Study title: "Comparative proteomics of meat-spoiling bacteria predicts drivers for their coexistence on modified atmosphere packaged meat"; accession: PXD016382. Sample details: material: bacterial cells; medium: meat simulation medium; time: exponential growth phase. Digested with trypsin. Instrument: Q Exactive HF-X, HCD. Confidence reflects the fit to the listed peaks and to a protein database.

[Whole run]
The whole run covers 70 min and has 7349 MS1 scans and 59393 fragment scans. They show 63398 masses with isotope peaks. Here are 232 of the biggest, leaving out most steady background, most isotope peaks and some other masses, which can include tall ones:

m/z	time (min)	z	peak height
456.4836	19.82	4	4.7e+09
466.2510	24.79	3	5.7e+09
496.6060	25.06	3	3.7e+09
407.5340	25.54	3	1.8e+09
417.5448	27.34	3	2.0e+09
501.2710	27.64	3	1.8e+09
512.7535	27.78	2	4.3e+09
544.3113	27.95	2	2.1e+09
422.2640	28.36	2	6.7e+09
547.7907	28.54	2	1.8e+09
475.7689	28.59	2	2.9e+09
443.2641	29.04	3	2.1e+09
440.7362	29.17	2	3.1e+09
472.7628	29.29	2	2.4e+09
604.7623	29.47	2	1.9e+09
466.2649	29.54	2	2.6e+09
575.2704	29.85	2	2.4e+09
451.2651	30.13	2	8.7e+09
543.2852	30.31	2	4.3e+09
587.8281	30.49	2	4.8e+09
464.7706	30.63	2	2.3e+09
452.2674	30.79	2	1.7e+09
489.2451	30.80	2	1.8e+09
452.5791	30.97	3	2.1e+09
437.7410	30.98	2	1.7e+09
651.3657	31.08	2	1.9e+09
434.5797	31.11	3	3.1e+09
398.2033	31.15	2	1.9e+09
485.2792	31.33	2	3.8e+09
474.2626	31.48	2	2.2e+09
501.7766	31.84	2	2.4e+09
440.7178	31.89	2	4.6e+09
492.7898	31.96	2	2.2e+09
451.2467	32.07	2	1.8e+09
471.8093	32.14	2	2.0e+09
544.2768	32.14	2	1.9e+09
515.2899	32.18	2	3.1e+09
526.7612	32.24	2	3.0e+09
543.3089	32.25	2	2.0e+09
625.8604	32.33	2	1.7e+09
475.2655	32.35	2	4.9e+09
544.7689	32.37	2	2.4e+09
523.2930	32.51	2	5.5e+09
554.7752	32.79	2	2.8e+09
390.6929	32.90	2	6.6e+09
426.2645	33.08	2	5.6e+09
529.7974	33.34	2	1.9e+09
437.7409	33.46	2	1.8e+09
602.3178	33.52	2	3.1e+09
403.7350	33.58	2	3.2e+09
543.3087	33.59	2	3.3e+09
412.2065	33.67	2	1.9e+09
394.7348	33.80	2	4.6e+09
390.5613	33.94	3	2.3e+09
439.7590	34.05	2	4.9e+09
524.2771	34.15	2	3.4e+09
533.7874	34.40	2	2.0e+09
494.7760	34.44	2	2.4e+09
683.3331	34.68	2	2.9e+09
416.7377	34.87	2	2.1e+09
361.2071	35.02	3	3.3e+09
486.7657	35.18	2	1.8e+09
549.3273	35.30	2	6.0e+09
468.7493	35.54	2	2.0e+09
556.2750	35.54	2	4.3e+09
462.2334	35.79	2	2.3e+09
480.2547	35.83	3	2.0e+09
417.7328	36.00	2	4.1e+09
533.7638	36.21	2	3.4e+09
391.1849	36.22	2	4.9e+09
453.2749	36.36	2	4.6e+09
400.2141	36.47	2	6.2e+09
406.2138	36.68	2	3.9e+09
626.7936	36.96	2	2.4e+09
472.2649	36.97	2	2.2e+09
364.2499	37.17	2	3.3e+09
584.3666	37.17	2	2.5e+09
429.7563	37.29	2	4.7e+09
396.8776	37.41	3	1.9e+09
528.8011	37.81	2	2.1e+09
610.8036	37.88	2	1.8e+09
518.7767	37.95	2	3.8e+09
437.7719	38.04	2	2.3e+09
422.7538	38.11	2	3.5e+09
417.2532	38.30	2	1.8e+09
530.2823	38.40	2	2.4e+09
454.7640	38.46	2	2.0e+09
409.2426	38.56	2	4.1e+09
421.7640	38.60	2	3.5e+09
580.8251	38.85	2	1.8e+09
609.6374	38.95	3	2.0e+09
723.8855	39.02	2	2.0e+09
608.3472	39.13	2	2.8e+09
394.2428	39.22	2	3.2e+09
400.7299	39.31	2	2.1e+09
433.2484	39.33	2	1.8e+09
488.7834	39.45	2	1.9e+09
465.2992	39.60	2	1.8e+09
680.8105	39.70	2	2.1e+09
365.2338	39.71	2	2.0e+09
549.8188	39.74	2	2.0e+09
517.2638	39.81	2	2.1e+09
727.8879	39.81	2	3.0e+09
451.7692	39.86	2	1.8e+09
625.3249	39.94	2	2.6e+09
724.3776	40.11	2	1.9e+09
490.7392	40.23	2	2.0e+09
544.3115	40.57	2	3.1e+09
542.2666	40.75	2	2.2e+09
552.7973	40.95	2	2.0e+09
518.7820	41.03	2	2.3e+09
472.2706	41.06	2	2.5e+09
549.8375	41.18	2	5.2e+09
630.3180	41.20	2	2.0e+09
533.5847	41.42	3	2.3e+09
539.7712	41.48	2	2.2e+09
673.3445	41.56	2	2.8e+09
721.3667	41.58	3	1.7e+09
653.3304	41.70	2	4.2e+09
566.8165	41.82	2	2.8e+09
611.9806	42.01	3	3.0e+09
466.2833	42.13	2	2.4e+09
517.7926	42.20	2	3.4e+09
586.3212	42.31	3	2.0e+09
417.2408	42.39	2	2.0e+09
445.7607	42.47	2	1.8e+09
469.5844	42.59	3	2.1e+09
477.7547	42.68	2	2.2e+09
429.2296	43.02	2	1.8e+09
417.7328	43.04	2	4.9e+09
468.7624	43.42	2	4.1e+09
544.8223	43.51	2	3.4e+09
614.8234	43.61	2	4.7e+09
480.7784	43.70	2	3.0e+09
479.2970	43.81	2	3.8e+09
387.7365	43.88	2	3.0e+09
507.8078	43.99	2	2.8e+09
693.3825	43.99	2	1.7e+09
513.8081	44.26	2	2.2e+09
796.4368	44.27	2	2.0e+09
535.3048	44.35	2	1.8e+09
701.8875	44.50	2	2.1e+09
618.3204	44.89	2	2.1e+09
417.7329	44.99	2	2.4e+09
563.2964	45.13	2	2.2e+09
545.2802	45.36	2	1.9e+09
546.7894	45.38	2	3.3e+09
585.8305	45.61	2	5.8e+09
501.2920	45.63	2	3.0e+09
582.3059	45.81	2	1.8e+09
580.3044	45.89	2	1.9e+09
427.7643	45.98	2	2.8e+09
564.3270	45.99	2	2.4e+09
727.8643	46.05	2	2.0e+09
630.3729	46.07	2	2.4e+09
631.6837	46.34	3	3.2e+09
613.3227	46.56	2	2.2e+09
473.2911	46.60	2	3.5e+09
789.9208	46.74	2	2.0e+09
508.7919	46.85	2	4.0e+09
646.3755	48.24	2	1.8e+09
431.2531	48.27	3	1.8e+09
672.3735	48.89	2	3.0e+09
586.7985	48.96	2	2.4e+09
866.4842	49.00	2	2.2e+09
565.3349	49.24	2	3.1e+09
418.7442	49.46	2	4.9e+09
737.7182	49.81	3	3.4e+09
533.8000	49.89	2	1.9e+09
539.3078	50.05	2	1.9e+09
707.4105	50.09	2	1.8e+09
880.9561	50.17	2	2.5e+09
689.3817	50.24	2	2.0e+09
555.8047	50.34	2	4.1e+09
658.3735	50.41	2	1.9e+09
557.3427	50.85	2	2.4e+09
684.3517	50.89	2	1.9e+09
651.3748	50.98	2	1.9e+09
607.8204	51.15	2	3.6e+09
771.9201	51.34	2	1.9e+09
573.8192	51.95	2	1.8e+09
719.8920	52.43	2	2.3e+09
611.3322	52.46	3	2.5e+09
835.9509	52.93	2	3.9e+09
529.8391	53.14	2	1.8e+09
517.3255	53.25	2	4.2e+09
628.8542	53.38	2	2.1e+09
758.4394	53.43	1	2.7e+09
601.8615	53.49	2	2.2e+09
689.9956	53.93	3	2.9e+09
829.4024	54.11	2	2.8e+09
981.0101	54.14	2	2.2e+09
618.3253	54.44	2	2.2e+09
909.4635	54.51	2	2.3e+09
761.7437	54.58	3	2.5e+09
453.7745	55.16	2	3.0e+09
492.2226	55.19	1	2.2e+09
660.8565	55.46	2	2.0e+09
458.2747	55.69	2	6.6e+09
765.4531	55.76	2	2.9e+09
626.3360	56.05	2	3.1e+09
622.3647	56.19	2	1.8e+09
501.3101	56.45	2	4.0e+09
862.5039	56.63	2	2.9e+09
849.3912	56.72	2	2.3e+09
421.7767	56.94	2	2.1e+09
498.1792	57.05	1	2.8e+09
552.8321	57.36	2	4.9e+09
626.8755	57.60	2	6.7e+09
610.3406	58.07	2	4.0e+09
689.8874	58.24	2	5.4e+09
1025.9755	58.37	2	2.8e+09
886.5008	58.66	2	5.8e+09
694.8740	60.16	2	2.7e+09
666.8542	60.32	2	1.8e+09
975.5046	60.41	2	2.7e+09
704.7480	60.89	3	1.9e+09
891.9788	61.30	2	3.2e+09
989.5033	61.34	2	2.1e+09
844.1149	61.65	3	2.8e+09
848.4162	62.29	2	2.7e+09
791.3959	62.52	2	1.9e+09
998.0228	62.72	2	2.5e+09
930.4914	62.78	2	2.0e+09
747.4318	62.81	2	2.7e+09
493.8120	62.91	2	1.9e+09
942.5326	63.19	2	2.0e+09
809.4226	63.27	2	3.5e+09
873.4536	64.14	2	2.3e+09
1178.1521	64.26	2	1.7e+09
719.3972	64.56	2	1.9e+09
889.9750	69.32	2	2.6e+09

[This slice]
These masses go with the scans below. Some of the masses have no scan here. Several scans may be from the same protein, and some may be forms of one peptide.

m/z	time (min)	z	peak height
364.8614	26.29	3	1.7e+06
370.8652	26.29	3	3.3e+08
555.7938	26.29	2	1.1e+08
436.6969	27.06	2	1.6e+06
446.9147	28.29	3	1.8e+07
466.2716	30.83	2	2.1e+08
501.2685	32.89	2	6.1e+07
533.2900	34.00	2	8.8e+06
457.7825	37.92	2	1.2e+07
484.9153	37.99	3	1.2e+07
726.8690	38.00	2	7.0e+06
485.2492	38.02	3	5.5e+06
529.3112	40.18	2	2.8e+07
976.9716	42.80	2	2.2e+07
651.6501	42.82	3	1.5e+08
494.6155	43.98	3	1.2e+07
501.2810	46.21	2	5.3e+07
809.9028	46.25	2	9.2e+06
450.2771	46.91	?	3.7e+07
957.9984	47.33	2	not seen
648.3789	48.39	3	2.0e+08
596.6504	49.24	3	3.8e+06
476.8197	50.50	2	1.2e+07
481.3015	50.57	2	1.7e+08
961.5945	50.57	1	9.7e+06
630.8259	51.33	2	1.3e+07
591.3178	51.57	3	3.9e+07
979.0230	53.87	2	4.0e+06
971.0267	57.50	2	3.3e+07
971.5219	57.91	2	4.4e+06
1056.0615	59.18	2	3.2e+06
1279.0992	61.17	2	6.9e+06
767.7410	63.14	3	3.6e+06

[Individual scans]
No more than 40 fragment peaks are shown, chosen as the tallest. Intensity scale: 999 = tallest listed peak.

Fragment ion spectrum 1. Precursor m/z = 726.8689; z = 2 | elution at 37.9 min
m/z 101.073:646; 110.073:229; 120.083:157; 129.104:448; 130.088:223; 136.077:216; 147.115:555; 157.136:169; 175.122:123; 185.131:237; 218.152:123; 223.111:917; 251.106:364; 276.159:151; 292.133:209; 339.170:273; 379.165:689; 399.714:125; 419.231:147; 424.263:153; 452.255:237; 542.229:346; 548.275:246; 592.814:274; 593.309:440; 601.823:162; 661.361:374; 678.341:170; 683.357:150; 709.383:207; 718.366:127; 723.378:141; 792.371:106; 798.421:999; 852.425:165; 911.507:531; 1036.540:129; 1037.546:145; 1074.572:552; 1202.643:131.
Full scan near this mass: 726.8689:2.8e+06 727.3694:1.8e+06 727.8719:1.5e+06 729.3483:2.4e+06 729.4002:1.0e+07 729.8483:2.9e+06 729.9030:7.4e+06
Ion assignments: imm(Q) at 101.073; imm(H) at 110.073; y1-H2O at 129.104; y1-NH3 at 130.088; imm(Y) at 136.077; y1 at 147.115; y2 at 218.152; a2 at 223.111; b2 at 251.106; YQ internal at 292.133; b3 at 379.165; y7++ at 399.714; y4 at 419.231; b4 at 542.229; y5 at 548.275; y10-H2O++ at 592.814; y10-NH3++ at 593.309; y10++ at 601.823; y6 at 661.361; y11++ at 683.357; b6 at 792.371; y7 at 798.421; y8 at 911.507; y9 at 1074.572; y10 at 1202.643
Candidate sequences:
#1 SYQYIHLENSAK	very high

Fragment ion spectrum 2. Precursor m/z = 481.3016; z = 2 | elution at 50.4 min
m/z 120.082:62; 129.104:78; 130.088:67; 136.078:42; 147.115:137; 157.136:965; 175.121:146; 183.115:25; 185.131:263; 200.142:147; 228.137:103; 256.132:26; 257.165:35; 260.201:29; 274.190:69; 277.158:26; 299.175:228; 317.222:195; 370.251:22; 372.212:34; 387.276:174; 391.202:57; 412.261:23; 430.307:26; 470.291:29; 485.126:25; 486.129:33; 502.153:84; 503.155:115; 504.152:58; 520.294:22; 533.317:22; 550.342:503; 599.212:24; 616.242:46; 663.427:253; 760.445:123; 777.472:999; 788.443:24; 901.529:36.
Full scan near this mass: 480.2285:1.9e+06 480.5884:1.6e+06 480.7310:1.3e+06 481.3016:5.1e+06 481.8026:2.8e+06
Ion assignments: imm(Y) at 136.078; a2 at 157.136; y1 at 175.121; b2 at 185.131; IN-CO internal at 200.142; IN internal at 228.137; y2-NH3 at 257.165; y2 at 274.190; LY internal at 277.158; b3 at 299.175; y3-NH3 at 370.251; y3 at 387.276; NLY internal at 391.202; b4 at 412.261; y4-NH3 at 533.317; y4 at 550.342; y5 at 663.427; y6-NH3 at 760.445; y6 at 777.472
Candidate sequences:
#1 AINLYIVR	very high

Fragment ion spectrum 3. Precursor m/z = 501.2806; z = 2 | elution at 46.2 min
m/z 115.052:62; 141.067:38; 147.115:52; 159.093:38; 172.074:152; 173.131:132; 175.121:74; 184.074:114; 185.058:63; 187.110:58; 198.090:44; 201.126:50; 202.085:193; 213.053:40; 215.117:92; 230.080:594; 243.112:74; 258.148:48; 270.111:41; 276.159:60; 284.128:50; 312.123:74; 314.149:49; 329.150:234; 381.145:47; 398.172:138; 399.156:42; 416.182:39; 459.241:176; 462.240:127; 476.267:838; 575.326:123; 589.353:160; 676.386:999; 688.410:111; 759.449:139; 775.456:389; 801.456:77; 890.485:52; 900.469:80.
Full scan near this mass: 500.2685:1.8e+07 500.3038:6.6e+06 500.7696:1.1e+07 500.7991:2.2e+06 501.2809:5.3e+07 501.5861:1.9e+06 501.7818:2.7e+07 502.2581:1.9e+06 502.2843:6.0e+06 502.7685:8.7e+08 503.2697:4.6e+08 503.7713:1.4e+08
Ion assignments: b2 at 115.052; y1 at 147.115; imm(W) at 159.093; b3 at 172.074; a4 at 215.117; b4 at 243.112; y2-H2O at 258.148; y2 at 276.159; b5 at 314.149; y3 at 462.240; y4 at 575.326; y5 at 688.410; y6 at 759.449
Candidate sequences:
#1 GGGAALLWEK	very high

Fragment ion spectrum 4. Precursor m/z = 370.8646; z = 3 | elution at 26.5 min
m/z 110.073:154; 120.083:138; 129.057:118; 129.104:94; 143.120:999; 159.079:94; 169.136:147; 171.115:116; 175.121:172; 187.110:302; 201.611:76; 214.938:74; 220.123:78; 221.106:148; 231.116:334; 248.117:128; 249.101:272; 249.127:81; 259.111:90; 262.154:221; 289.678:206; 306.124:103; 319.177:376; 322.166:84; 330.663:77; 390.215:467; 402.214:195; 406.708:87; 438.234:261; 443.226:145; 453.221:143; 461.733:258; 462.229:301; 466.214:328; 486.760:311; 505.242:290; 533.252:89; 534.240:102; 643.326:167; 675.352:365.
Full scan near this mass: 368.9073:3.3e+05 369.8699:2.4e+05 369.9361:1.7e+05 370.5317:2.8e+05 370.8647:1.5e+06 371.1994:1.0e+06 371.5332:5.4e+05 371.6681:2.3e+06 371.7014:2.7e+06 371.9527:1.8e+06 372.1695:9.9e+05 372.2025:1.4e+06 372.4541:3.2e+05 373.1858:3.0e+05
Ion assignments: imm(H) at 110.073; a2 at 143.120; b2 at 171.115; y1 at 175.121; y2 at 262.154; y3 at 319.177; y4 at 390.215; y8++ at 406.708; y9-H2O++ at 461.733; y9-NH3++ at 462.229; y5 at 505.242; y7 at 675.352
Candidate sequences:
#1 GIQHGLDAGSR	very high

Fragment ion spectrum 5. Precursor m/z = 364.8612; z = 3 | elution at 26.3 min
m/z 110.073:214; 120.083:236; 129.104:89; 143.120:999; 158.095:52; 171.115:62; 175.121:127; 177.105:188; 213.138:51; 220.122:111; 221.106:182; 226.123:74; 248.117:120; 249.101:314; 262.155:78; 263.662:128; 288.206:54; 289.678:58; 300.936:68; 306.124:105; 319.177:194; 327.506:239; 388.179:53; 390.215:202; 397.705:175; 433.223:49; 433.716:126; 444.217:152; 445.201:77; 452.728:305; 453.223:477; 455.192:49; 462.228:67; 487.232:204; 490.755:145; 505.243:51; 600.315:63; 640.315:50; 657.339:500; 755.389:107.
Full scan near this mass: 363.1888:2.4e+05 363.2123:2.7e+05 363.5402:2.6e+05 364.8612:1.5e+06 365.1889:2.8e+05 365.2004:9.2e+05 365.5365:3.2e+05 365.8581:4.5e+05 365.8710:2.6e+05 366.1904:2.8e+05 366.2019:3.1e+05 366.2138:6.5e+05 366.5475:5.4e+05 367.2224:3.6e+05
Relative to scan 4, this peptide measures about 18.01 Da lighter. The peaks in common include scan 4's b2, y1, y2, y3 and y4. Shifted by that mass, divided by the ion's charge: scan 4's y5 to 487.232, y7 to 657.339, y8++ to 397.705.
Ion assignments: imm(H) at 110.073; a2 at 143.120; y1-NH3 at 158.095; b2 at 171.115; y1 at 175.121; y2 at 262.155; y3 at 319.177; y4 at 390.215; y8++ at 397.705; y9-H2O++ at 452.728; y9-NH3++ at 453.223; y5 at 487.232; y6 at 600.315; y7-NH3 at 640.315; y7 at 657.339
Candidate sequences:
#1 GIQHGLD(-h2o)AGSR	high

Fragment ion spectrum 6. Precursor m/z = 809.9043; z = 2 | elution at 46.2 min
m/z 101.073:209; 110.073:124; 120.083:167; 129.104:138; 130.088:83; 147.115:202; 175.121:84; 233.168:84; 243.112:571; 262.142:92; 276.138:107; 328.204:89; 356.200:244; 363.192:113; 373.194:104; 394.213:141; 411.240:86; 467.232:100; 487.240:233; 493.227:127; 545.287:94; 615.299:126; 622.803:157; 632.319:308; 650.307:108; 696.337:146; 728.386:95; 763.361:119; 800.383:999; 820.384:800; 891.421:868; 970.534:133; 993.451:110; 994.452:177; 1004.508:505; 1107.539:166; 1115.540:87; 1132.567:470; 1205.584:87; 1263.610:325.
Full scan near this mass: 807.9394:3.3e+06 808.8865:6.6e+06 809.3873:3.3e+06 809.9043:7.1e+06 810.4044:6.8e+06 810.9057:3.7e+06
Ion assignments: imm(Q) at 101.073; y1 at 175.121; b3 at 243.112; a4 at 328.204; b4 at 356.200; QLM internal at 373.194; b5 at 487.240; y4 at 545.287; b6 at 615.299; y5 at 632.319; b7 at 728.386; y6 at 763.361; y7 at 820.384; y8 at 891.421; y9 at 1004.508; y10-NH3 at 1115.540; y10 at 1132.567; y11 at 1263.610
Candidate sequences:
#1 GGQLMQLAGMSQQNR	very high

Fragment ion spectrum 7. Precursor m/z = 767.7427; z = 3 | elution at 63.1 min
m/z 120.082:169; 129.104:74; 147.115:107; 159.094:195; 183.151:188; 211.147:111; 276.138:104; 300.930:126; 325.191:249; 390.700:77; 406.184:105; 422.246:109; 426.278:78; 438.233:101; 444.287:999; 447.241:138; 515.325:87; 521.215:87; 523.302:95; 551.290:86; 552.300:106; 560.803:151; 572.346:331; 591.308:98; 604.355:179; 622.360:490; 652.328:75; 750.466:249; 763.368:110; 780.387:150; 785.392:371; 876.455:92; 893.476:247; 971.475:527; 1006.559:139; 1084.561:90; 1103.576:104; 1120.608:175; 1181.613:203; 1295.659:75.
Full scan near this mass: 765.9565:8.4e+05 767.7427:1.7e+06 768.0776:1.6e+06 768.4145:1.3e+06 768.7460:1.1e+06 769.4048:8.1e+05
Ion assignments: imm(F) at 120.082; y1-H2O at 129.104; y1 at 147.115; imm(W) at 159.094; PL-CO internal at 183.151; PL internal at 211.147; QF internal at 276.138; INP internal at 325.191; b6++ at 390.700; y3 at 422.246; b7-H2O++ at 438.233; b7++ at 447.241; y4 at 551.290; b9++ at 560.803; y9++ at 591.308; b5 at 652.328; b6-NH3 at 763.368; b6 at 780.387; y6 at 785.392; b7-NH3 at 876.455; b7 at 893.476; y7 at 971.475; b8 at 1006.559; y8 at 1084.561; b9-NH3 at 1103.576; b9 at 1120.608; y9 at 1181.613; y10 at 1295.659
Candidate sequences:
#1 QISHWQLINPLWYAEQFK	very high

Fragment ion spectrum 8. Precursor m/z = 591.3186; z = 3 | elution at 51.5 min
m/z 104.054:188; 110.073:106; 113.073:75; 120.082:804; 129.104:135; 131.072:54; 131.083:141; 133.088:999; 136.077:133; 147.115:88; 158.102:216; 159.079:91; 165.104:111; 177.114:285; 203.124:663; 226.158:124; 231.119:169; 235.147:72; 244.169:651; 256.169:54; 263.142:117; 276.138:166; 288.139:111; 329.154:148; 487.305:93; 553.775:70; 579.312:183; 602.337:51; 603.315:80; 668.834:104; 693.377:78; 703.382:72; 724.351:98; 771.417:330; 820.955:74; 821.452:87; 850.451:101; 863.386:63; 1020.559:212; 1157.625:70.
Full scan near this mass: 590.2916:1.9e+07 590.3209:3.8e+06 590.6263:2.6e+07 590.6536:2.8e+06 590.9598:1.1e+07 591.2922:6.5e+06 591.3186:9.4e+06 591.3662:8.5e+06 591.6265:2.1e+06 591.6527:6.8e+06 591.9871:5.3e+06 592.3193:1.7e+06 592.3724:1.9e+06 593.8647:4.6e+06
Ion assignments: imm(M) at 104.054; imm(H) at 110.073; imm(F) at 120.082; a2 at 203.124; b2 at 231.119; VGV internal at 256.169; b3 at 288.139; y4 at 487.305; y10++ at 579.312; y5 at 602.337; y12++ at 693.377; y6 at 703.382; y14++ at 771.417; y15++ at 820.955; y15++ M+1 at 821.452; y7 at 850.451; y9 at 1020.559; y10 at 1157.625
Candidate sequences:
#1 MVGVVEHGLFTDVVNR	very high

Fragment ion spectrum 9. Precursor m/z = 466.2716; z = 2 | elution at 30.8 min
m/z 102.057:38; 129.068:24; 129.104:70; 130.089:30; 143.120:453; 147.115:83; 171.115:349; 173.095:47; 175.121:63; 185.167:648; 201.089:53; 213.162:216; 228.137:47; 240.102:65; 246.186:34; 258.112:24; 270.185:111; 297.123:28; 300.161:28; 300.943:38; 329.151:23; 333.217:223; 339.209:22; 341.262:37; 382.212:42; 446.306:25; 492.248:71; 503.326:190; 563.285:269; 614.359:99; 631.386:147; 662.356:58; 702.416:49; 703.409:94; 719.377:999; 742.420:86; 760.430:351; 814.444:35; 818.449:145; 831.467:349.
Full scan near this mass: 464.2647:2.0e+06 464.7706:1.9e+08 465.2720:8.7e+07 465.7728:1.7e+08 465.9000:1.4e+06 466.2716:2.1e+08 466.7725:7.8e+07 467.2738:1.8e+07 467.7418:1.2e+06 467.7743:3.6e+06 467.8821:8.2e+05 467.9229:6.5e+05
Ion assignments: imm(E) at 102.057; AT internal at 173.095; y1 at 175.121; a2 at 185.167; b2 at 213.162; GVA internal at 228.137; b3 at 270.185; y4 at 492.248; y5 at 563.285; y6 at 662.356; y7 at 719.377; y8 at 818.449
Candidate sequences:
#1 IVGVATSER	very high
Looks chimeric with: VAEQGISVK, 2+, precursor 465.77. Ions: y1 at 147.115; b2 at 171.115; y2 at 246.186; b3 at 300.161; y3 at 333.217; y4 at 446.306; y5 at 503.326; y6 at 631.386; y7 at 760.430; y8 at 831.467

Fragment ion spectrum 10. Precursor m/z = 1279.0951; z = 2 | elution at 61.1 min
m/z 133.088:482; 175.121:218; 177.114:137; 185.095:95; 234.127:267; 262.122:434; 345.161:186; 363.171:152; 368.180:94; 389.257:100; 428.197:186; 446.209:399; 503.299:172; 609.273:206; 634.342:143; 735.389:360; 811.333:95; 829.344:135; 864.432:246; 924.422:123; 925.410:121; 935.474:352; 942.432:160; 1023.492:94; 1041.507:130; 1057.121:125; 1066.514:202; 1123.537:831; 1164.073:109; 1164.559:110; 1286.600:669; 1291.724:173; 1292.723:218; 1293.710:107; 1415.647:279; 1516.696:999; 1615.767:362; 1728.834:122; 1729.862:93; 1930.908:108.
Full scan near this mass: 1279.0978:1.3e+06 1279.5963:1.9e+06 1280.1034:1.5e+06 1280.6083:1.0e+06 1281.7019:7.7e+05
Ion assignments: y1 at 175.121; a2 at 234.127; b2 at 262.122; b3-H2O at 345.161; b3 at 363.171; y3 at 389.257; b4-H2O at 446.209; y4 at 503.299; b5-H2O at 609.273; y5 at 634.342; y6 at 735.389; b7-H2O at 811.333; b7 at 829.344; y7 at 864.432; b8-H2O at 924.422; b8-NH3 at 925.410; y8 at 935.474; b8 at 942.432; b9-H2O at 1023.492; b9 at 1041.507; y9 at 1066.514; y10 at 1123.537; y11 at 1286.600; y12 at 1415.647; y13 at 1516.696; y14 at 1615.767; y17 at 1930.908
Candidate sequences:
#1 NFTTYSDLVTEYGMAETMNTIR	very high

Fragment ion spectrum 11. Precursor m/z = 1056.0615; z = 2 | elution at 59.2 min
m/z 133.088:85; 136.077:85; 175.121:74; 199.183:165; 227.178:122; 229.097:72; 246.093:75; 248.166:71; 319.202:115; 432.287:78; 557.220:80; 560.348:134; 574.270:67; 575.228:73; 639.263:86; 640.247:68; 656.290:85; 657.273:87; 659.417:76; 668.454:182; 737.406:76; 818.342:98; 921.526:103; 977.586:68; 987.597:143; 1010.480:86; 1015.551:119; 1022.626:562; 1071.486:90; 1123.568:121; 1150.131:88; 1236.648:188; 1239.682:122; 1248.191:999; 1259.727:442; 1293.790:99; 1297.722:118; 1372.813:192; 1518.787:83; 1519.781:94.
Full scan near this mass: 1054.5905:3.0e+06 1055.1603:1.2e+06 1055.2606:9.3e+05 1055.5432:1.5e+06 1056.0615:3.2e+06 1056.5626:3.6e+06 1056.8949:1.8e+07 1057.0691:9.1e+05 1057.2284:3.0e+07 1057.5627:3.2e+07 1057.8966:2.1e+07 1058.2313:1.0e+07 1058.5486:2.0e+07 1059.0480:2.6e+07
Ion assignments: none made
Candidate sequences: unidentified

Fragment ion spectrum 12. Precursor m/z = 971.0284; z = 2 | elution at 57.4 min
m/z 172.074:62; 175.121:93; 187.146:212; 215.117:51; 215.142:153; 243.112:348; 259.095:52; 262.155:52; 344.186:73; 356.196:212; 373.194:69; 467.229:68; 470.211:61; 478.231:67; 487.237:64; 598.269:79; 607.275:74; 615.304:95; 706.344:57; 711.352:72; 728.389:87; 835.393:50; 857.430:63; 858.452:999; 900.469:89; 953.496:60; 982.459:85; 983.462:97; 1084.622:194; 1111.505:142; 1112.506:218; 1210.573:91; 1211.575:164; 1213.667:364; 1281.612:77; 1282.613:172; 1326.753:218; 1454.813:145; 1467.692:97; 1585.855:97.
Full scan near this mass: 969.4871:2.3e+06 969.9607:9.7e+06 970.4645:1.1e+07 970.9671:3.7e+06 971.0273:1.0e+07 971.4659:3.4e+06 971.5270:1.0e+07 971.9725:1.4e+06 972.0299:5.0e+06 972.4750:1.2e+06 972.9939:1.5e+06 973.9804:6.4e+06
Ion assignments: b2 at 172.074; y1 at 175.121; a3 at 215.117; b3 at 243.112; y2 at 262.155; b4 at 356.196; LMQ internal at 373.194; b5-NH3 at 470.211; b5 at 487.237; b6-NH3 at 598.269; b6 at 615.304; b7-NH3 at 711.352; b7 at 728.389; b8 at 857.430; y8 at 858.452; b9-NH3 at 953.496; y10 at 1084.622; y11 at 1213.667; y12 at 1326.753; y13 at 1454.813; y14 at 1585.855
Candidate sequences:
#1 NGALMQIELLPNSANISR	very high
Looks chimeric with: TLEEGQAVEFEVETSDR, 2+, precursor 969.96. Ions: b2 at 215.142; b3 at 344.186; y4 at 478.231; y5 at 607.275; y6 at 706.344; y7 at 835.393; y8 at 982.459; y9 at 1111.505; y10 at 1210.573; y11 at 1281.612

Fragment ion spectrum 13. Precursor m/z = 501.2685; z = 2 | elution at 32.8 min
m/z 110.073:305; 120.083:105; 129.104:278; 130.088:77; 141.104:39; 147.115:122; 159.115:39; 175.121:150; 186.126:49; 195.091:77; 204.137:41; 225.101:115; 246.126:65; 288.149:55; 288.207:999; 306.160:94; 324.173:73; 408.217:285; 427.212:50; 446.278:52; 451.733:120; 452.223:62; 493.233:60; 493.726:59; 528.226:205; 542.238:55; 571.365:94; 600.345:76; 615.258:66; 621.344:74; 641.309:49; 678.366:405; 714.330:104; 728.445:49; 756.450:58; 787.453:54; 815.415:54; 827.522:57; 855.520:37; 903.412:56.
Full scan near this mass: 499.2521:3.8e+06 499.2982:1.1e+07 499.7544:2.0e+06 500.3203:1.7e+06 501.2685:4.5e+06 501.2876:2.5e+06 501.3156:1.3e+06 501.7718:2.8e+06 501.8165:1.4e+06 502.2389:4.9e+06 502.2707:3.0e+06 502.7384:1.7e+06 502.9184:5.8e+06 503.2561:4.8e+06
Ion assignments: imm(H) at 110.073; imm(F) at 120.083; a2 at 159.115; y1 at 175.121; HG internal at 195.091; SH internal at 225.101; y2 at 288.207; b3-H2O at 306.160; b3 at 324.173; y7++ at 408.217; y8++ at 451.733; y5 at 621.344; y6 at 678.366; b7 at 714.330
Candidate sequences:
#1 VSHGFADIR	very high

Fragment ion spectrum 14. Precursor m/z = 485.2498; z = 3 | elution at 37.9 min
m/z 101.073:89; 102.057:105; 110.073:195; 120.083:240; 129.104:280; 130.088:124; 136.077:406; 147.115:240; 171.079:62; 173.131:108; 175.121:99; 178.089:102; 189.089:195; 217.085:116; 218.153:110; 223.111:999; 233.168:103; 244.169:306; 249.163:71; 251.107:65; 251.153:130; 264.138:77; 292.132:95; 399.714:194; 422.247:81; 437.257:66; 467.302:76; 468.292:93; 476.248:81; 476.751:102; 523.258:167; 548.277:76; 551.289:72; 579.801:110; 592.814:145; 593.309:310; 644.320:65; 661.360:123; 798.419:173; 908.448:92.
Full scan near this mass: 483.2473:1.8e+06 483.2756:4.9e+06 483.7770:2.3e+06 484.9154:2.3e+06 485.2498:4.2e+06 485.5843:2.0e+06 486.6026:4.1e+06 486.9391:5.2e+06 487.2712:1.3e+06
Ion assignments: imm(Q) at 101.073; imm(E) at 102.057; imm(H) at 110.073; y1-H2O at 129.104; y1-NH3 at 130.088; imm(Y) at 136.077; y1 at 147.115; y2 at 218.153; a2 at 223.111; b2 at 251.107; IH internal at 251.153; YQ-CO internal at 264.138; YQ internal at 292.132; y7++ at 399.714; y5 at 548.277; y10-H2O++ at 592.814; y10-NH3++ at 593.309; y6 at 661.360; y7 at 798.419
Candidate sequences:
#1 SYQYIHLENSAK picked at isotope +1	very high

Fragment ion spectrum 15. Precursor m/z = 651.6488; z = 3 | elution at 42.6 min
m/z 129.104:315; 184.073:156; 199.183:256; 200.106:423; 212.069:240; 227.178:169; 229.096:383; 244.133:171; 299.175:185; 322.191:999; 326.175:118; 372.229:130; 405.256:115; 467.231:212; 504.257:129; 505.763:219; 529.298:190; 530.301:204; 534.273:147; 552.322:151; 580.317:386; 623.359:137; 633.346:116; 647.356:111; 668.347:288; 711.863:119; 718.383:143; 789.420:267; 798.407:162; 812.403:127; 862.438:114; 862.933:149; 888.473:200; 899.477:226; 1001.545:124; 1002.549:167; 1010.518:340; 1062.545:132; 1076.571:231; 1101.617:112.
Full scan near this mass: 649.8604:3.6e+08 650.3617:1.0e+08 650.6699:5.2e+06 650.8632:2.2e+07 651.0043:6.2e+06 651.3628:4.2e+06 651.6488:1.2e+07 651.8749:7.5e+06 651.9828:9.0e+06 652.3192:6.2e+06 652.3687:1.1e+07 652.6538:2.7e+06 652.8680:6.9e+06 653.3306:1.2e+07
Ion assignments: b2-NH3 at 212.069; b2 at 229.096; y2 at 322.191; PVE internal at 326.175; y8++ at 505.763; y4 at 534.273; y5 at 647.356; y11++ at 668.347; y12++ at 711.863; y14++ at 812.403; y15++ at 862.933; y8 at 1010.518
Candidate sequences:
#1 NNTSNSPVEPHELPDFR	very high
Looks chimeric with: IKYPMLADPAGK, 2+, precursor 652.37. Ions: y4 at 372.229; b3 at 405.256; y9 at 899.477; y10 at 1062.545

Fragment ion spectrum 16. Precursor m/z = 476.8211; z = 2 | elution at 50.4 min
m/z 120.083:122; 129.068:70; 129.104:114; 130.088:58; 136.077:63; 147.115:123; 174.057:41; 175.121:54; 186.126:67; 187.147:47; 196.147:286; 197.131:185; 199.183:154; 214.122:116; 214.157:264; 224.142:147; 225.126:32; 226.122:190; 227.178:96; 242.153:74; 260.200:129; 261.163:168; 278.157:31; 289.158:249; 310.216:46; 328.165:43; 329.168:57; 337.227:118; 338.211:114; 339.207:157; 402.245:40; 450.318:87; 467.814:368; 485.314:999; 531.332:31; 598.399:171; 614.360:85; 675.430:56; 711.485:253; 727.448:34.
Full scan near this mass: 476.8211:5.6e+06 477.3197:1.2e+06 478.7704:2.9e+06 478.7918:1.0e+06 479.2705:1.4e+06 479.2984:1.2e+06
Ion assignments: y1-H2O at 129.104; y1-NH3 at 130.088; y1 at 147.115; II-CO internal at 199.183; a2 at 214.157; b2-H2O at 224.142; b2-NH3 at 225.126; PQ internal at 226.122; II internal at 227.178; b2 at 242.153; y2 at 260.200; b3-H2O at 337.227; b3-NH3 at 338.211; IPQ internal at 339.207; b4-H2O at 450.318; precursor-H2O++ at 467.814; y4 at 485.314; y5 at 598.399; b6-H2O at 675.430; y6 at 711.485
Candidate sequences:
#1 QIIIPQLK	very high

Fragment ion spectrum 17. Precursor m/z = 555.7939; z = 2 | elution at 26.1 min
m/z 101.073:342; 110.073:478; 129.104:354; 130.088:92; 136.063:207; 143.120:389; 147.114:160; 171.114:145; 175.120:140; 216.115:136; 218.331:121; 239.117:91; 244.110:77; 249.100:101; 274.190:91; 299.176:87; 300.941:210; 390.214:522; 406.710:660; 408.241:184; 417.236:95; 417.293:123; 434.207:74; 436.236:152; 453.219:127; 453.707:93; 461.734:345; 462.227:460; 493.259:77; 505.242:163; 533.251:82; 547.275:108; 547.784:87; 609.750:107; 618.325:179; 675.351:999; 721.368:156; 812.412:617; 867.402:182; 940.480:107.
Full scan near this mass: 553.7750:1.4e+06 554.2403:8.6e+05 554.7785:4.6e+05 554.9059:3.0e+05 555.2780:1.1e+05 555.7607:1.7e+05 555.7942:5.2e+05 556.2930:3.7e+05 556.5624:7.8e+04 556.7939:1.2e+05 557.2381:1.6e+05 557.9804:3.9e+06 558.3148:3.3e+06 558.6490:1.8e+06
The same neutral mass as scan 4, at another charge and at about the same time. Recurring here: that scan's b2, y1, y4, y5, y7 and y8++.
Ion assignments: imm(Q) at 101.073; imm(H) at 110.073; a2 at 143.120; b2 at 171.114; y1 at 175.120; b3 at 299.176; y4 at 390.214; y8++ at 406.710; a4 at 408.241; b4 at 436.236; y9-H2O++ at 461.734; y9-NH3++ at 462.227; b5 at 493.259; y5 at 505.242; precursor-NH3++ at 547.275; y6 at 618.325; y7 at 675.351; b7 at 721.368; y8 at 812.412; y9 at 940.480
Candidate sequences:
#1 GIQHGLDAGSR	very high

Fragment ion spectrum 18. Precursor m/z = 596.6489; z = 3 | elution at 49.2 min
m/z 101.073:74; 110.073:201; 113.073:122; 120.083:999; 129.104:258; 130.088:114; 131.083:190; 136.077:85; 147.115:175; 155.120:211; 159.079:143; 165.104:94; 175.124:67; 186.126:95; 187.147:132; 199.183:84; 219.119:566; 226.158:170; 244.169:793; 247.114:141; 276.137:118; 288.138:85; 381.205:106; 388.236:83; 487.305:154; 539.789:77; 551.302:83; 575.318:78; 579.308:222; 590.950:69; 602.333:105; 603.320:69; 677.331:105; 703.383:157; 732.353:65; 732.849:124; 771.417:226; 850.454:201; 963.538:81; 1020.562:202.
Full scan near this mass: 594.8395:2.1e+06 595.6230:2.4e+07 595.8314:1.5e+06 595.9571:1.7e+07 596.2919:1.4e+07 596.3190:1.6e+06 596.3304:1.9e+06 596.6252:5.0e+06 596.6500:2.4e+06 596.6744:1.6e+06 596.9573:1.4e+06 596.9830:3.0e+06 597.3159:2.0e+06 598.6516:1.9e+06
Relative to scan 8, the neutral mass is about 15.99 Da heavier. The peaks in common include scan 8's y4, y5, y6, y7, y9 and y14++. Shifted by that mass: scan 8's b2 to 247.114.
Ion assignments: imm(H) at 110.073; imm(F) at 120.083; y1 at 175.124; a2 at 219.119; b2 at 247.114; y3 at 388.236; y4 at 487.305; precursor-CH4SO+++ at 575.318; y5 at 602.333; y6 at 703.383; y14++ at 771.417; y7 at 850.454; y8 at 963.538; y9 at 1020.562
Candidate sequences:
#1 M(ox)VGVVEHGLFTDVVNR	very high

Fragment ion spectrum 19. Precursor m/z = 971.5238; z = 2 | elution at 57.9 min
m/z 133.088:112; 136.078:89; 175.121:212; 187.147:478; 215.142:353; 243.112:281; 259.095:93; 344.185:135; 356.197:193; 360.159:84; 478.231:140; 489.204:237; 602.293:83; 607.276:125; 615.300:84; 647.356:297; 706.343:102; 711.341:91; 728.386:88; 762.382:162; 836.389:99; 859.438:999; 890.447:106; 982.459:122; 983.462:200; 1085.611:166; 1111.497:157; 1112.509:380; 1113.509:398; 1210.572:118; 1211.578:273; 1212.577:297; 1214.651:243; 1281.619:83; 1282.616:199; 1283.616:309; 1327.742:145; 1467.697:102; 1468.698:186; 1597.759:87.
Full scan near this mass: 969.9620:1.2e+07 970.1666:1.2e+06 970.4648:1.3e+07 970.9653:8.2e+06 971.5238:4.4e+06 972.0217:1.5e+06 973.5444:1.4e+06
Compared with scan 12, the neutral mass is about 0.99 Da heavier. The peaks in common include scan 12's b3, b4, b6, b7 and y1. Shifted by that mass: that scan's y8 to 859.438, y10 to 1085.611, y11 to 1214.651, y12 to 1327.742.
Ion assignments: y1 at 175.121; b3 at 243.112; b4 at 356.197; b6 at 615.300; y6 at 647.356; b7 at 728.386; y7 at 762.382; y8 at 859.438; y10 at 1085.611; y11 at 1214.651; y12 at 1327.742
Candidate sequences:
#1 NGALMQIELLPN(deam)SANISR	high

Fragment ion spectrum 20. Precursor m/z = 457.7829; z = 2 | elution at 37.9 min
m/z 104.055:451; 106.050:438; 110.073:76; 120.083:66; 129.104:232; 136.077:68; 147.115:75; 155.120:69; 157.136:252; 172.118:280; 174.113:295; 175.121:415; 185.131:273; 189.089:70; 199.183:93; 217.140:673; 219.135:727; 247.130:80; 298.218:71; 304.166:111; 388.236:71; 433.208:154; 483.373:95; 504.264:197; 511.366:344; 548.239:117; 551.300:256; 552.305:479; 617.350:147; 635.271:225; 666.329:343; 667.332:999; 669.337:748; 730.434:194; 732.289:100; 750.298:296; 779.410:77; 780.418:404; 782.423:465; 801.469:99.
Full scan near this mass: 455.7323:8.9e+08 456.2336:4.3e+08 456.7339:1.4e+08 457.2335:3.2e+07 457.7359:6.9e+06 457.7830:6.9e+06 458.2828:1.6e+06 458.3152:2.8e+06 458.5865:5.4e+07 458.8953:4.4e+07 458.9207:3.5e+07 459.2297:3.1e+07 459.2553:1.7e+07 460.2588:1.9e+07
Ion assignments: imm(H) at 110.073; y1-H2O at 129.104; imm(Y) at 136.077; y1 at 147.115; a2 at 157.136; b2 at 185.131; b3 at 298.218; y4 at 504.264; y5 at 617.350; y6 at 730.434; y7 at 801.469
Candidate sequences:
#1 LALIYGHK	high
Looks chimeric with: KVVLAIDSDEER, 3+, precursor 458.59. Ions: y1 at 175.121; y2 at 304.166; y3 at 433.208; b5 at 511.366; y4 at 548.239; y5 at 635.271; y6 at 750.298

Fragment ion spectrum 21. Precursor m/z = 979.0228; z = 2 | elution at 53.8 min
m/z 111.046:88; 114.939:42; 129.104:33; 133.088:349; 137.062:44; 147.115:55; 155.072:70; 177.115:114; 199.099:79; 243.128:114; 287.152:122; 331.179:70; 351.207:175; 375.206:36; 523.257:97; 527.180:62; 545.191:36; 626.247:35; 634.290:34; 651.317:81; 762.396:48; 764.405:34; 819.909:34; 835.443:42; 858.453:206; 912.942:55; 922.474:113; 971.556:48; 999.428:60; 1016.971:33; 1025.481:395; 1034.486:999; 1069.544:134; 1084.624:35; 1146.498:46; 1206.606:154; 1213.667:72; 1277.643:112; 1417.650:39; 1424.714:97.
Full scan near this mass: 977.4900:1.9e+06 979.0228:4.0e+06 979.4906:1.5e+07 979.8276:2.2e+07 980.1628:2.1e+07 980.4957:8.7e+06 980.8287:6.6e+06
Against scan 12, the neutral mass is about 15.99 Da heavier. The peaks in common include that scan's y8, y10 and y11.
Ion assignments: y8 at 858.453; y10 at 1084.624; y11 at 1213.667
Candidate sequences:
#1 NGALM(ox)QIELLPNSANISR	low

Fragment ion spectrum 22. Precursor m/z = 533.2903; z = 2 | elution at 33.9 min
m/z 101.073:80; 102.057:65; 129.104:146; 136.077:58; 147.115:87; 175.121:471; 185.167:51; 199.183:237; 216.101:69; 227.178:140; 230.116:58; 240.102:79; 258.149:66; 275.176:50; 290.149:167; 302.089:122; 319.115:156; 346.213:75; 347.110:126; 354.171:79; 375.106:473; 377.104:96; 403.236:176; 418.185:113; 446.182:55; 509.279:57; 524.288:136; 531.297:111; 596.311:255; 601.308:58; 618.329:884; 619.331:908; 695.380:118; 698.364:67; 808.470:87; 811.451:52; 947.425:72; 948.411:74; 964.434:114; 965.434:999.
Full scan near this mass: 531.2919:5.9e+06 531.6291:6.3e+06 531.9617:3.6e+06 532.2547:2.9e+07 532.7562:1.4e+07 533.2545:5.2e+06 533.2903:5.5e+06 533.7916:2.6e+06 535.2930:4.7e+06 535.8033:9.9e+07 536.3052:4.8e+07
Ion assignments: a1 at 101.073; imm(E) at 102.057; y1-H2O at 129.104; imm(Y) at 136.077; y1 at 147.115; a2 at 230.116; b2-H2O at 240.102; y2-NH3 at 258.149; y2 at 275.176; y5-NH3++ at 290.149; y3 at 346.213; b3-NH3 at 354.171; y4 at 509.279; precursor-H2O++ at 524.288; y5 at 596.311; y6 at 695.380; y7 at 808.470
Candidate sequences:
#1 QELVSYAQK	very high

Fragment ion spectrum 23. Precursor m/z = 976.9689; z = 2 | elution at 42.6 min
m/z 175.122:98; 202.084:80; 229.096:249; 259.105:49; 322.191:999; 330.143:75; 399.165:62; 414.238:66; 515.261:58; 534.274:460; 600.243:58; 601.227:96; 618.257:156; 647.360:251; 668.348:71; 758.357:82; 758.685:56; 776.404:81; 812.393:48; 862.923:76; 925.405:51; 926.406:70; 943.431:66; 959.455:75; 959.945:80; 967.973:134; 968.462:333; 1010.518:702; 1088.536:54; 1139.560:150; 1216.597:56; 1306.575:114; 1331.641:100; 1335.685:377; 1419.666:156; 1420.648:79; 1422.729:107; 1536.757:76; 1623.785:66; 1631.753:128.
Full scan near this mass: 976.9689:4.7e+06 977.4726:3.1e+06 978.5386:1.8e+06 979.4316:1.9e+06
The same neutral mass as scan 15, in a different charge state and at about the same time. The peaks in common include scan 15's b2, y2, y4, y5, y8, y11++, y14++ and y15++.
Ion assignments: y1 at 175.122; SN internal at 202.084; b2 at 229.096; y2 at 322.191; b3 at 330.143; b4-H2O at 399.165; y4 at 534.274; b6-H2O at 600.243; b6-NH3 at 601.227; b6 at 618.257; y5 at 647.360; y11++ at 668.348; y6 at 776.404; y14++ at 812.393; y15++ at 862.923; b9-H2O at 925.405; b9-NH3 at 926.406; b9 at 943.431; precursor-H2O++ at 967.973; precursor-NH3++ at 968.462; y8 at 1010.518; y9 at 1139.560; b12 at 1306.575; y11 at 1335.685; b13 at 1419.666; y12 at 1422.729; y13 at 1536.757; y14 at 1623.785; b15 at 1631.753
Candidate sequences:
#1 NNTSNSPVEPHELPDFR	very high

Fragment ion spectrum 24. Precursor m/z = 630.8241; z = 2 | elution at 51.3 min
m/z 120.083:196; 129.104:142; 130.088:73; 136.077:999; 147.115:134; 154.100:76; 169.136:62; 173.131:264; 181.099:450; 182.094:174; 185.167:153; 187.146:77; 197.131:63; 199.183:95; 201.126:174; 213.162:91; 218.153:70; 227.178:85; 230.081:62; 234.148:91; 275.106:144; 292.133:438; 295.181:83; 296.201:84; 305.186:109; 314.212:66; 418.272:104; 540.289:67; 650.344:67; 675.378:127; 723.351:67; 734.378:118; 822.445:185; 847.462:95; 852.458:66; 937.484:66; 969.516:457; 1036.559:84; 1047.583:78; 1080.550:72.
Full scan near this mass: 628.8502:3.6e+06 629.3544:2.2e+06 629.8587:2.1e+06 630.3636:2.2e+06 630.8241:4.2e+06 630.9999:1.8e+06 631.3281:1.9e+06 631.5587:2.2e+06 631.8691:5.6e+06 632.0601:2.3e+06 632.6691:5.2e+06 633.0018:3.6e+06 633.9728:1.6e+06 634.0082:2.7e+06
Ion assignments: imm(F) at 120.083; y1-H2O at 129.104; y1-NH3 at 130.088; imm(Y) at 136.077; y1 at 147.115; y2 at 234.148; b2-NH3 at 275.106; b2 at 292.133; y3 at 305.186; y4 at 418.272; y9-H2O++ at 540.289; y6 at 675.378; y7 at 822.445; y8 at 969.516; y9-NH3 at 1080.550
Candidate sequences:
#1 YQFFEQLASK	very high

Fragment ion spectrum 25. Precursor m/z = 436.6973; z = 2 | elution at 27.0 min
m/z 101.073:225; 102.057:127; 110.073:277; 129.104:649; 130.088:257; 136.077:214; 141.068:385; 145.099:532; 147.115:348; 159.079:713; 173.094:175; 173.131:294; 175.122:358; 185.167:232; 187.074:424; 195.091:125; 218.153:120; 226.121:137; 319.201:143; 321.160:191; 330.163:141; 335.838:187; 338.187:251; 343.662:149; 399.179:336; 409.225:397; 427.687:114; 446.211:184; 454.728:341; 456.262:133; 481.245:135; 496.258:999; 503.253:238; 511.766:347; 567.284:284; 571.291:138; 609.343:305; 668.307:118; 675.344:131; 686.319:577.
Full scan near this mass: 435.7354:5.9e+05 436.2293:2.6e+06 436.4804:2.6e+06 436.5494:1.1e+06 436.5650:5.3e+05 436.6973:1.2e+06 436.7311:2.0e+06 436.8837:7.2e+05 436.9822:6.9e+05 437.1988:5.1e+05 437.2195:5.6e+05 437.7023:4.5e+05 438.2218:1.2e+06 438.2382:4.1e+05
Ion assignments: imm(E) at 102.057; imm(H) at 110.073; y1-H2O at 129.104; y1-NH3 at 130.088; y1 at 147.115; a2 at 159.079; b2 at 187.074; y2 at 218.153; y3 at 319.201; y6++ at 343.662; y7-H2O++ at 399.179; precursor-H2O++ at 427.687; y4 at 456.262; y5 at 571.291; y6-H2O at 668.307; y6 at 686.319
Candidate sequences:
#1 GEDDHTAK	very high

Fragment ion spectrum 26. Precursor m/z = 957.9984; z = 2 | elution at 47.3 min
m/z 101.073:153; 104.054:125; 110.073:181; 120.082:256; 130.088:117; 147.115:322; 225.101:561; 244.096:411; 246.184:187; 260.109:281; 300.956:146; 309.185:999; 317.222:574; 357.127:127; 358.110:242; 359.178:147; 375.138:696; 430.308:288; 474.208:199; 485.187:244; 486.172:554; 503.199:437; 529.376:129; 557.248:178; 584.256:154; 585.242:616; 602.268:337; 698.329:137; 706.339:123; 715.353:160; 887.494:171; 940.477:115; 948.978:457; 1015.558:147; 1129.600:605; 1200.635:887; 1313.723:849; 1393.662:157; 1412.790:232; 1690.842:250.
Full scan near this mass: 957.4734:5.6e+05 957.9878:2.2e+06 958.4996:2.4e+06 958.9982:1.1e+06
Ion assignments: a1 at 101.073; imm(M) at 104.054; y1-NH3 at 130.088; y1 at 147.115; b2 at 244.096; y2 at 246.184; MQ internal at 260.109; y3 at 317.222; b3-H2O at 357.127; b3-NH3 at 358.110; MQV internal at 359.178; b3 at 375.138; y4 at 430.308; DMQV internal at 474.208; b4-H2O at 485.187; b4-NH3 at 486.172; b4 at 503.199; y5 at 529.376; b5-H2O at 584.256; b5-NH3 at 585.242; b5 at 602.268; b6-NH3 at 698.329; b6 at 715.353; y8 at 887.494; y9 at 1015.558; y10 at 1129.600; y11 at 1200.635; y12 at 1313.723; y13 at 1412.790
Candidate sequences:
#1 QDMQVLANQNDEVIAVK	very high

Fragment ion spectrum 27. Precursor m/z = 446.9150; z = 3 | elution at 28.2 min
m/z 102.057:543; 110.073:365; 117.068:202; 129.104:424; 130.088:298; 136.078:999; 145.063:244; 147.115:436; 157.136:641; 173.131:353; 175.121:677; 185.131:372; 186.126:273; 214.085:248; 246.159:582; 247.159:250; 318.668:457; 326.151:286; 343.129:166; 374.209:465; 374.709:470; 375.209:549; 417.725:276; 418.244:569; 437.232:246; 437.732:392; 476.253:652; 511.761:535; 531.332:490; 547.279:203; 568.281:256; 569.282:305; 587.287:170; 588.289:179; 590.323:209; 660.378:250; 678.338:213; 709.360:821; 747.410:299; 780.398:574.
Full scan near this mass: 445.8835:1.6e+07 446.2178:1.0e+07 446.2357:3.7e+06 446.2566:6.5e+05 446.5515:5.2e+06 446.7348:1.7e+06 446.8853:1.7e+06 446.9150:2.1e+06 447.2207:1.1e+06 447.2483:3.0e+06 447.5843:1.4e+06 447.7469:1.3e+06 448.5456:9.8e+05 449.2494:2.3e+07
Ion assignments: imm(H) at 110.073; y1-H2O at 129.104; y1-NH3 at 130.088; y1 at 147.115; b5++ at 318.668; b6++ at 375.209; b9++ at 511.761; b10++ at 547.279; y6 at 590.323
Candidate sequences:
#1 LNRHDLASDAVK	high

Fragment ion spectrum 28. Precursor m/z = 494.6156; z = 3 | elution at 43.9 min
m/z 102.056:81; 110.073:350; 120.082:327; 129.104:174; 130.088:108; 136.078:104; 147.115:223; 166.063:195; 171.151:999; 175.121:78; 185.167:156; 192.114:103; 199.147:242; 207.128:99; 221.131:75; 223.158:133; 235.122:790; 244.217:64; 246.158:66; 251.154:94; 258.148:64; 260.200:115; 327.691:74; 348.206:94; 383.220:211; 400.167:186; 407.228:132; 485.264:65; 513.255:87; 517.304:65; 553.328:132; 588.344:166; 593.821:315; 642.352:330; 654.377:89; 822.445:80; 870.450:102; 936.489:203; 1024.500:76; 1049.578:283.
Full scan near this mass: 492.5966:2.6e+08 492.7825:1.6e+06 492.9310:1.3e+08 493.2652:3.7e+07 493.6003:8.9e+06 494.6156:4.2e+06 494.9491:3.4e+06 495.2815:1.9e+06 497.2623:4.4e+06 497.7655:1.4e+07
Ion assignments: imm(E) at 102.056; imm(H) at 110.073; imm(F) at 120.082; y1-H2O at 129.104; y1-NH3 at 130.088; y1 at 147.115; a2 at 171.151; b2 at 199.147; PH-CO internal at 207.128; HI-CO internal at 223.158; PH internal at 235.122; HI internal at 251.154; y2 at 260.200; PHI internal at 348.206; y4 at 517.304; y5 at 588.344; y10++ at 593.821; y11++ at 642.352; y7 at 822.445; y8 at 936.489; y9 at 1049.578
Candidate sequences:
#1 VVPHINSFAEQIK	very high

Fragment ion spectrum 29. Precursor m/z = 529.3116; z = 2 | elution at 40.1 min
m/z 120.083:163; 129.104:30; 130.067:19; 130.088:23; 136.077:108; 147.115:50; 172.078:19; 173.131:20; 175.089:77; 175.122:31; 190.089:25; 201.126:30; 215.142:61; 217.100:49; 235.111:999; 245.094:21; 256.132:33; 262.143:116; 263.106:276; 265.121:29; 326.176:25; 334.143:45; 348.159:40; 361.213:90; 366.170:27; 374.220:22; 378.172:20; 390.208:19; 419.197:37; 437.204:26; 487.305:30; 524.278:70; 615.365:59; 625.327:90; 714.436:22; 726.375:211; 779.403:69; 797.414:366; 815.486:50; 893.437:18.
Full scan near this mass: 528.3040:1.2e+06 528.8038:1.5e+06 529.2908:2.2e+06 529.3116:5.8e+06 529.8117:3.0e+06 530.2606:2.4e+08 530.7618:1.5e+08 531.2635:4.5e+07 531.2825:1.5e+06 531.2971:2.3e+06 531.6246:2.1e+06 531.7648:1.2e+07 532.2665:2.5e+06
Ion assignments: y1 at 175.122; a2 at 215.142; b3-H2O at 326.176; y3 at 374.220; y4 at 487.305; y5 at 615.365; y6 at 714.436; y7 at 815.486
Candidate sequences:
#1 EITVQLAQR	high
Looks chimeric with: DFATTYVDK, 2+, precursor 530.26. Ions: y1 at 147.115; y2 at 262.143; b2 at 263.106; b3 at 334.143; y3 at 361.213; y4 at 524.278; y5 at 625.327; y6 at 726.375; y7 at 797.414

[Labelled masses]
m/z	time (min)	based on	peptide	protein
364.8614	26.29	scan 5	GIQHGLD(-h2o)AGSR	Histidine phosphatase family protein (A0A9Q3XSQ4)
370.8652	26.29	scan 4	GIQHGLDAGSR	Histidine phosphatase family protein (A0A9Q3XSQ4)
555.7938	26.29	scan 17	GIQHGLDAGSR	Histidine phosphatase family protein (A0A9Q3XSQ4)
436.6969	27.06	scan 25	GEDDHTAK	rpiA
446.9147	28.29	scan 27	LNRHDLASDAVK	Histidine phosphatase family protein (A0A9Q3XSQ4)
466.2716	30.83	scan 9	IVGVATSER	rpiA
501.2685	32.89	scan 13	VSHGFADIR	Histidine phosphatase family protein (A0A9Q3XSQ4)
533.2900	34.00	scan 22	QELVSYAQK	tilS
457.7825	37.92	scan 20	LALIYGHK	tilS
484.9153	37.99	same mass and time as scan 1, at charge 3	SYQYIHLENSAK	tilS
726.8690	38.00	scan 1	SYQYIHLENSAK	tilS
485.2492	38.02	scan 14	SYQYIHLENSAK picked at isotope +1	tilS
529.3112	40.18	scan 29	EITVQLAQR	pnuC
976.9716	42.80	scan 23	NNTSNSPVEPHELPDFR	Histidine phosphatase family protein (A0A9Q3XSQ4)
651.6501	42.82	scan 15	NNTSNSPVEPHELPDFR	Histidine phosphatase family protein (A0A9Q3XSQ4)
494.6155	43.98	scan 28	VVPHINSFAEQIK	tilS
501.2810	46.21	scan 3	GGGAALLWEK	rpiA
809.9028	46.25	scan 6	GGQLMQLAGMSQQNR	tilS
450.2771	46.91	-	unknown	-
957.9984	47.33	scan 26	QDMQVLANQNDEVIAVK	tilS
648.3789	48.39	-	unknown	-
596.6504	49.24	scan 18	M(ox)VGVVEHGLFTDVVNR	rpiA
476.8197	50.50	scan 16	QIIIPQLK	tilS
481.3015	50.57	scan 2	AINLYIVR	Histidine phosphatase family protein (A0A9Q3XSQ4)
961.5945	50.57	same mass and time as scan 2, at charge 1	AINLYIVR	Histidine phosphatase family protein (A0A9Q3XSQ4)
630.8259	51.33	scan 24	YQFFEQLASK	tilS
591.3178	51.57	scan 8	MVGVVEHGLFTDVVNR	rpiA
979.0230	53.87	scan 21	NGALM(ox)QIELLPNSANISR (uncertain)	Histidine phosphatase family protein (A0A9Q3XSQ4), if the peptide is right
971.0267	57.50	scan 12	NGALMQIELLPNSANISR	Histidine phosphatase family protein (A0A9Q3XSQ4)
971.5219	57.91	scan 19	NGALMQIELLPN(deam)SANISR	Histidine phosphatase family protein (A0A9Q3XSQ4)
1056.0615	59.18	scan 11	unknown	-
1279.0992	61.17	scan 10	NFTTYSDLVTEYGMAETMNTIR	Histidine phosphatase family protein (A0A9Q3XSQ4)
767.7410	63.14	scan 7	QISHWQLINPLWYAEQFK	pnuC

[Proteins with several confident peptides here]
- Scans 1, 6, 14, 16, 20, 22, 24, 26 and 28: 8 peptides of tRNA(Ile)-lysidine synthase (tilS, A0A9Q3XTJ1). These scans cover residues 97-106, 132-146, 158-166, 190-197, 203-215, 293-304, 366-373 and 390-406 of its 435 residues.
- Scans 2, 4, 5, 10, 12, 13, 15, 17, 19, 23 and 27: 7 peptides of Histidine phosphatase family protein (C122C_0215, A0A9Q3XSQ4). These scans cover residues 2-9, 33-43, 70-86, 112-133, 151-159 and 184-213 of its 221 residues. Scan 21 may belong here too.
- Scans 3, 8, 9, 18 and 25: 4 peptides of Ribose-5-phosphate isomerase A (rpiA, A0A9Q3XSE7). These scans cover residues 50-58, 98-107, 196-211 and 215-222 of its 227 residues.
- Scans 7 and 29: 2 peptides of Nicotinamide riboside transporter PnuC (pnuC, A0A9Q3SWM8). These scans cover residues 8-25 and 260-268 of its 271 residues.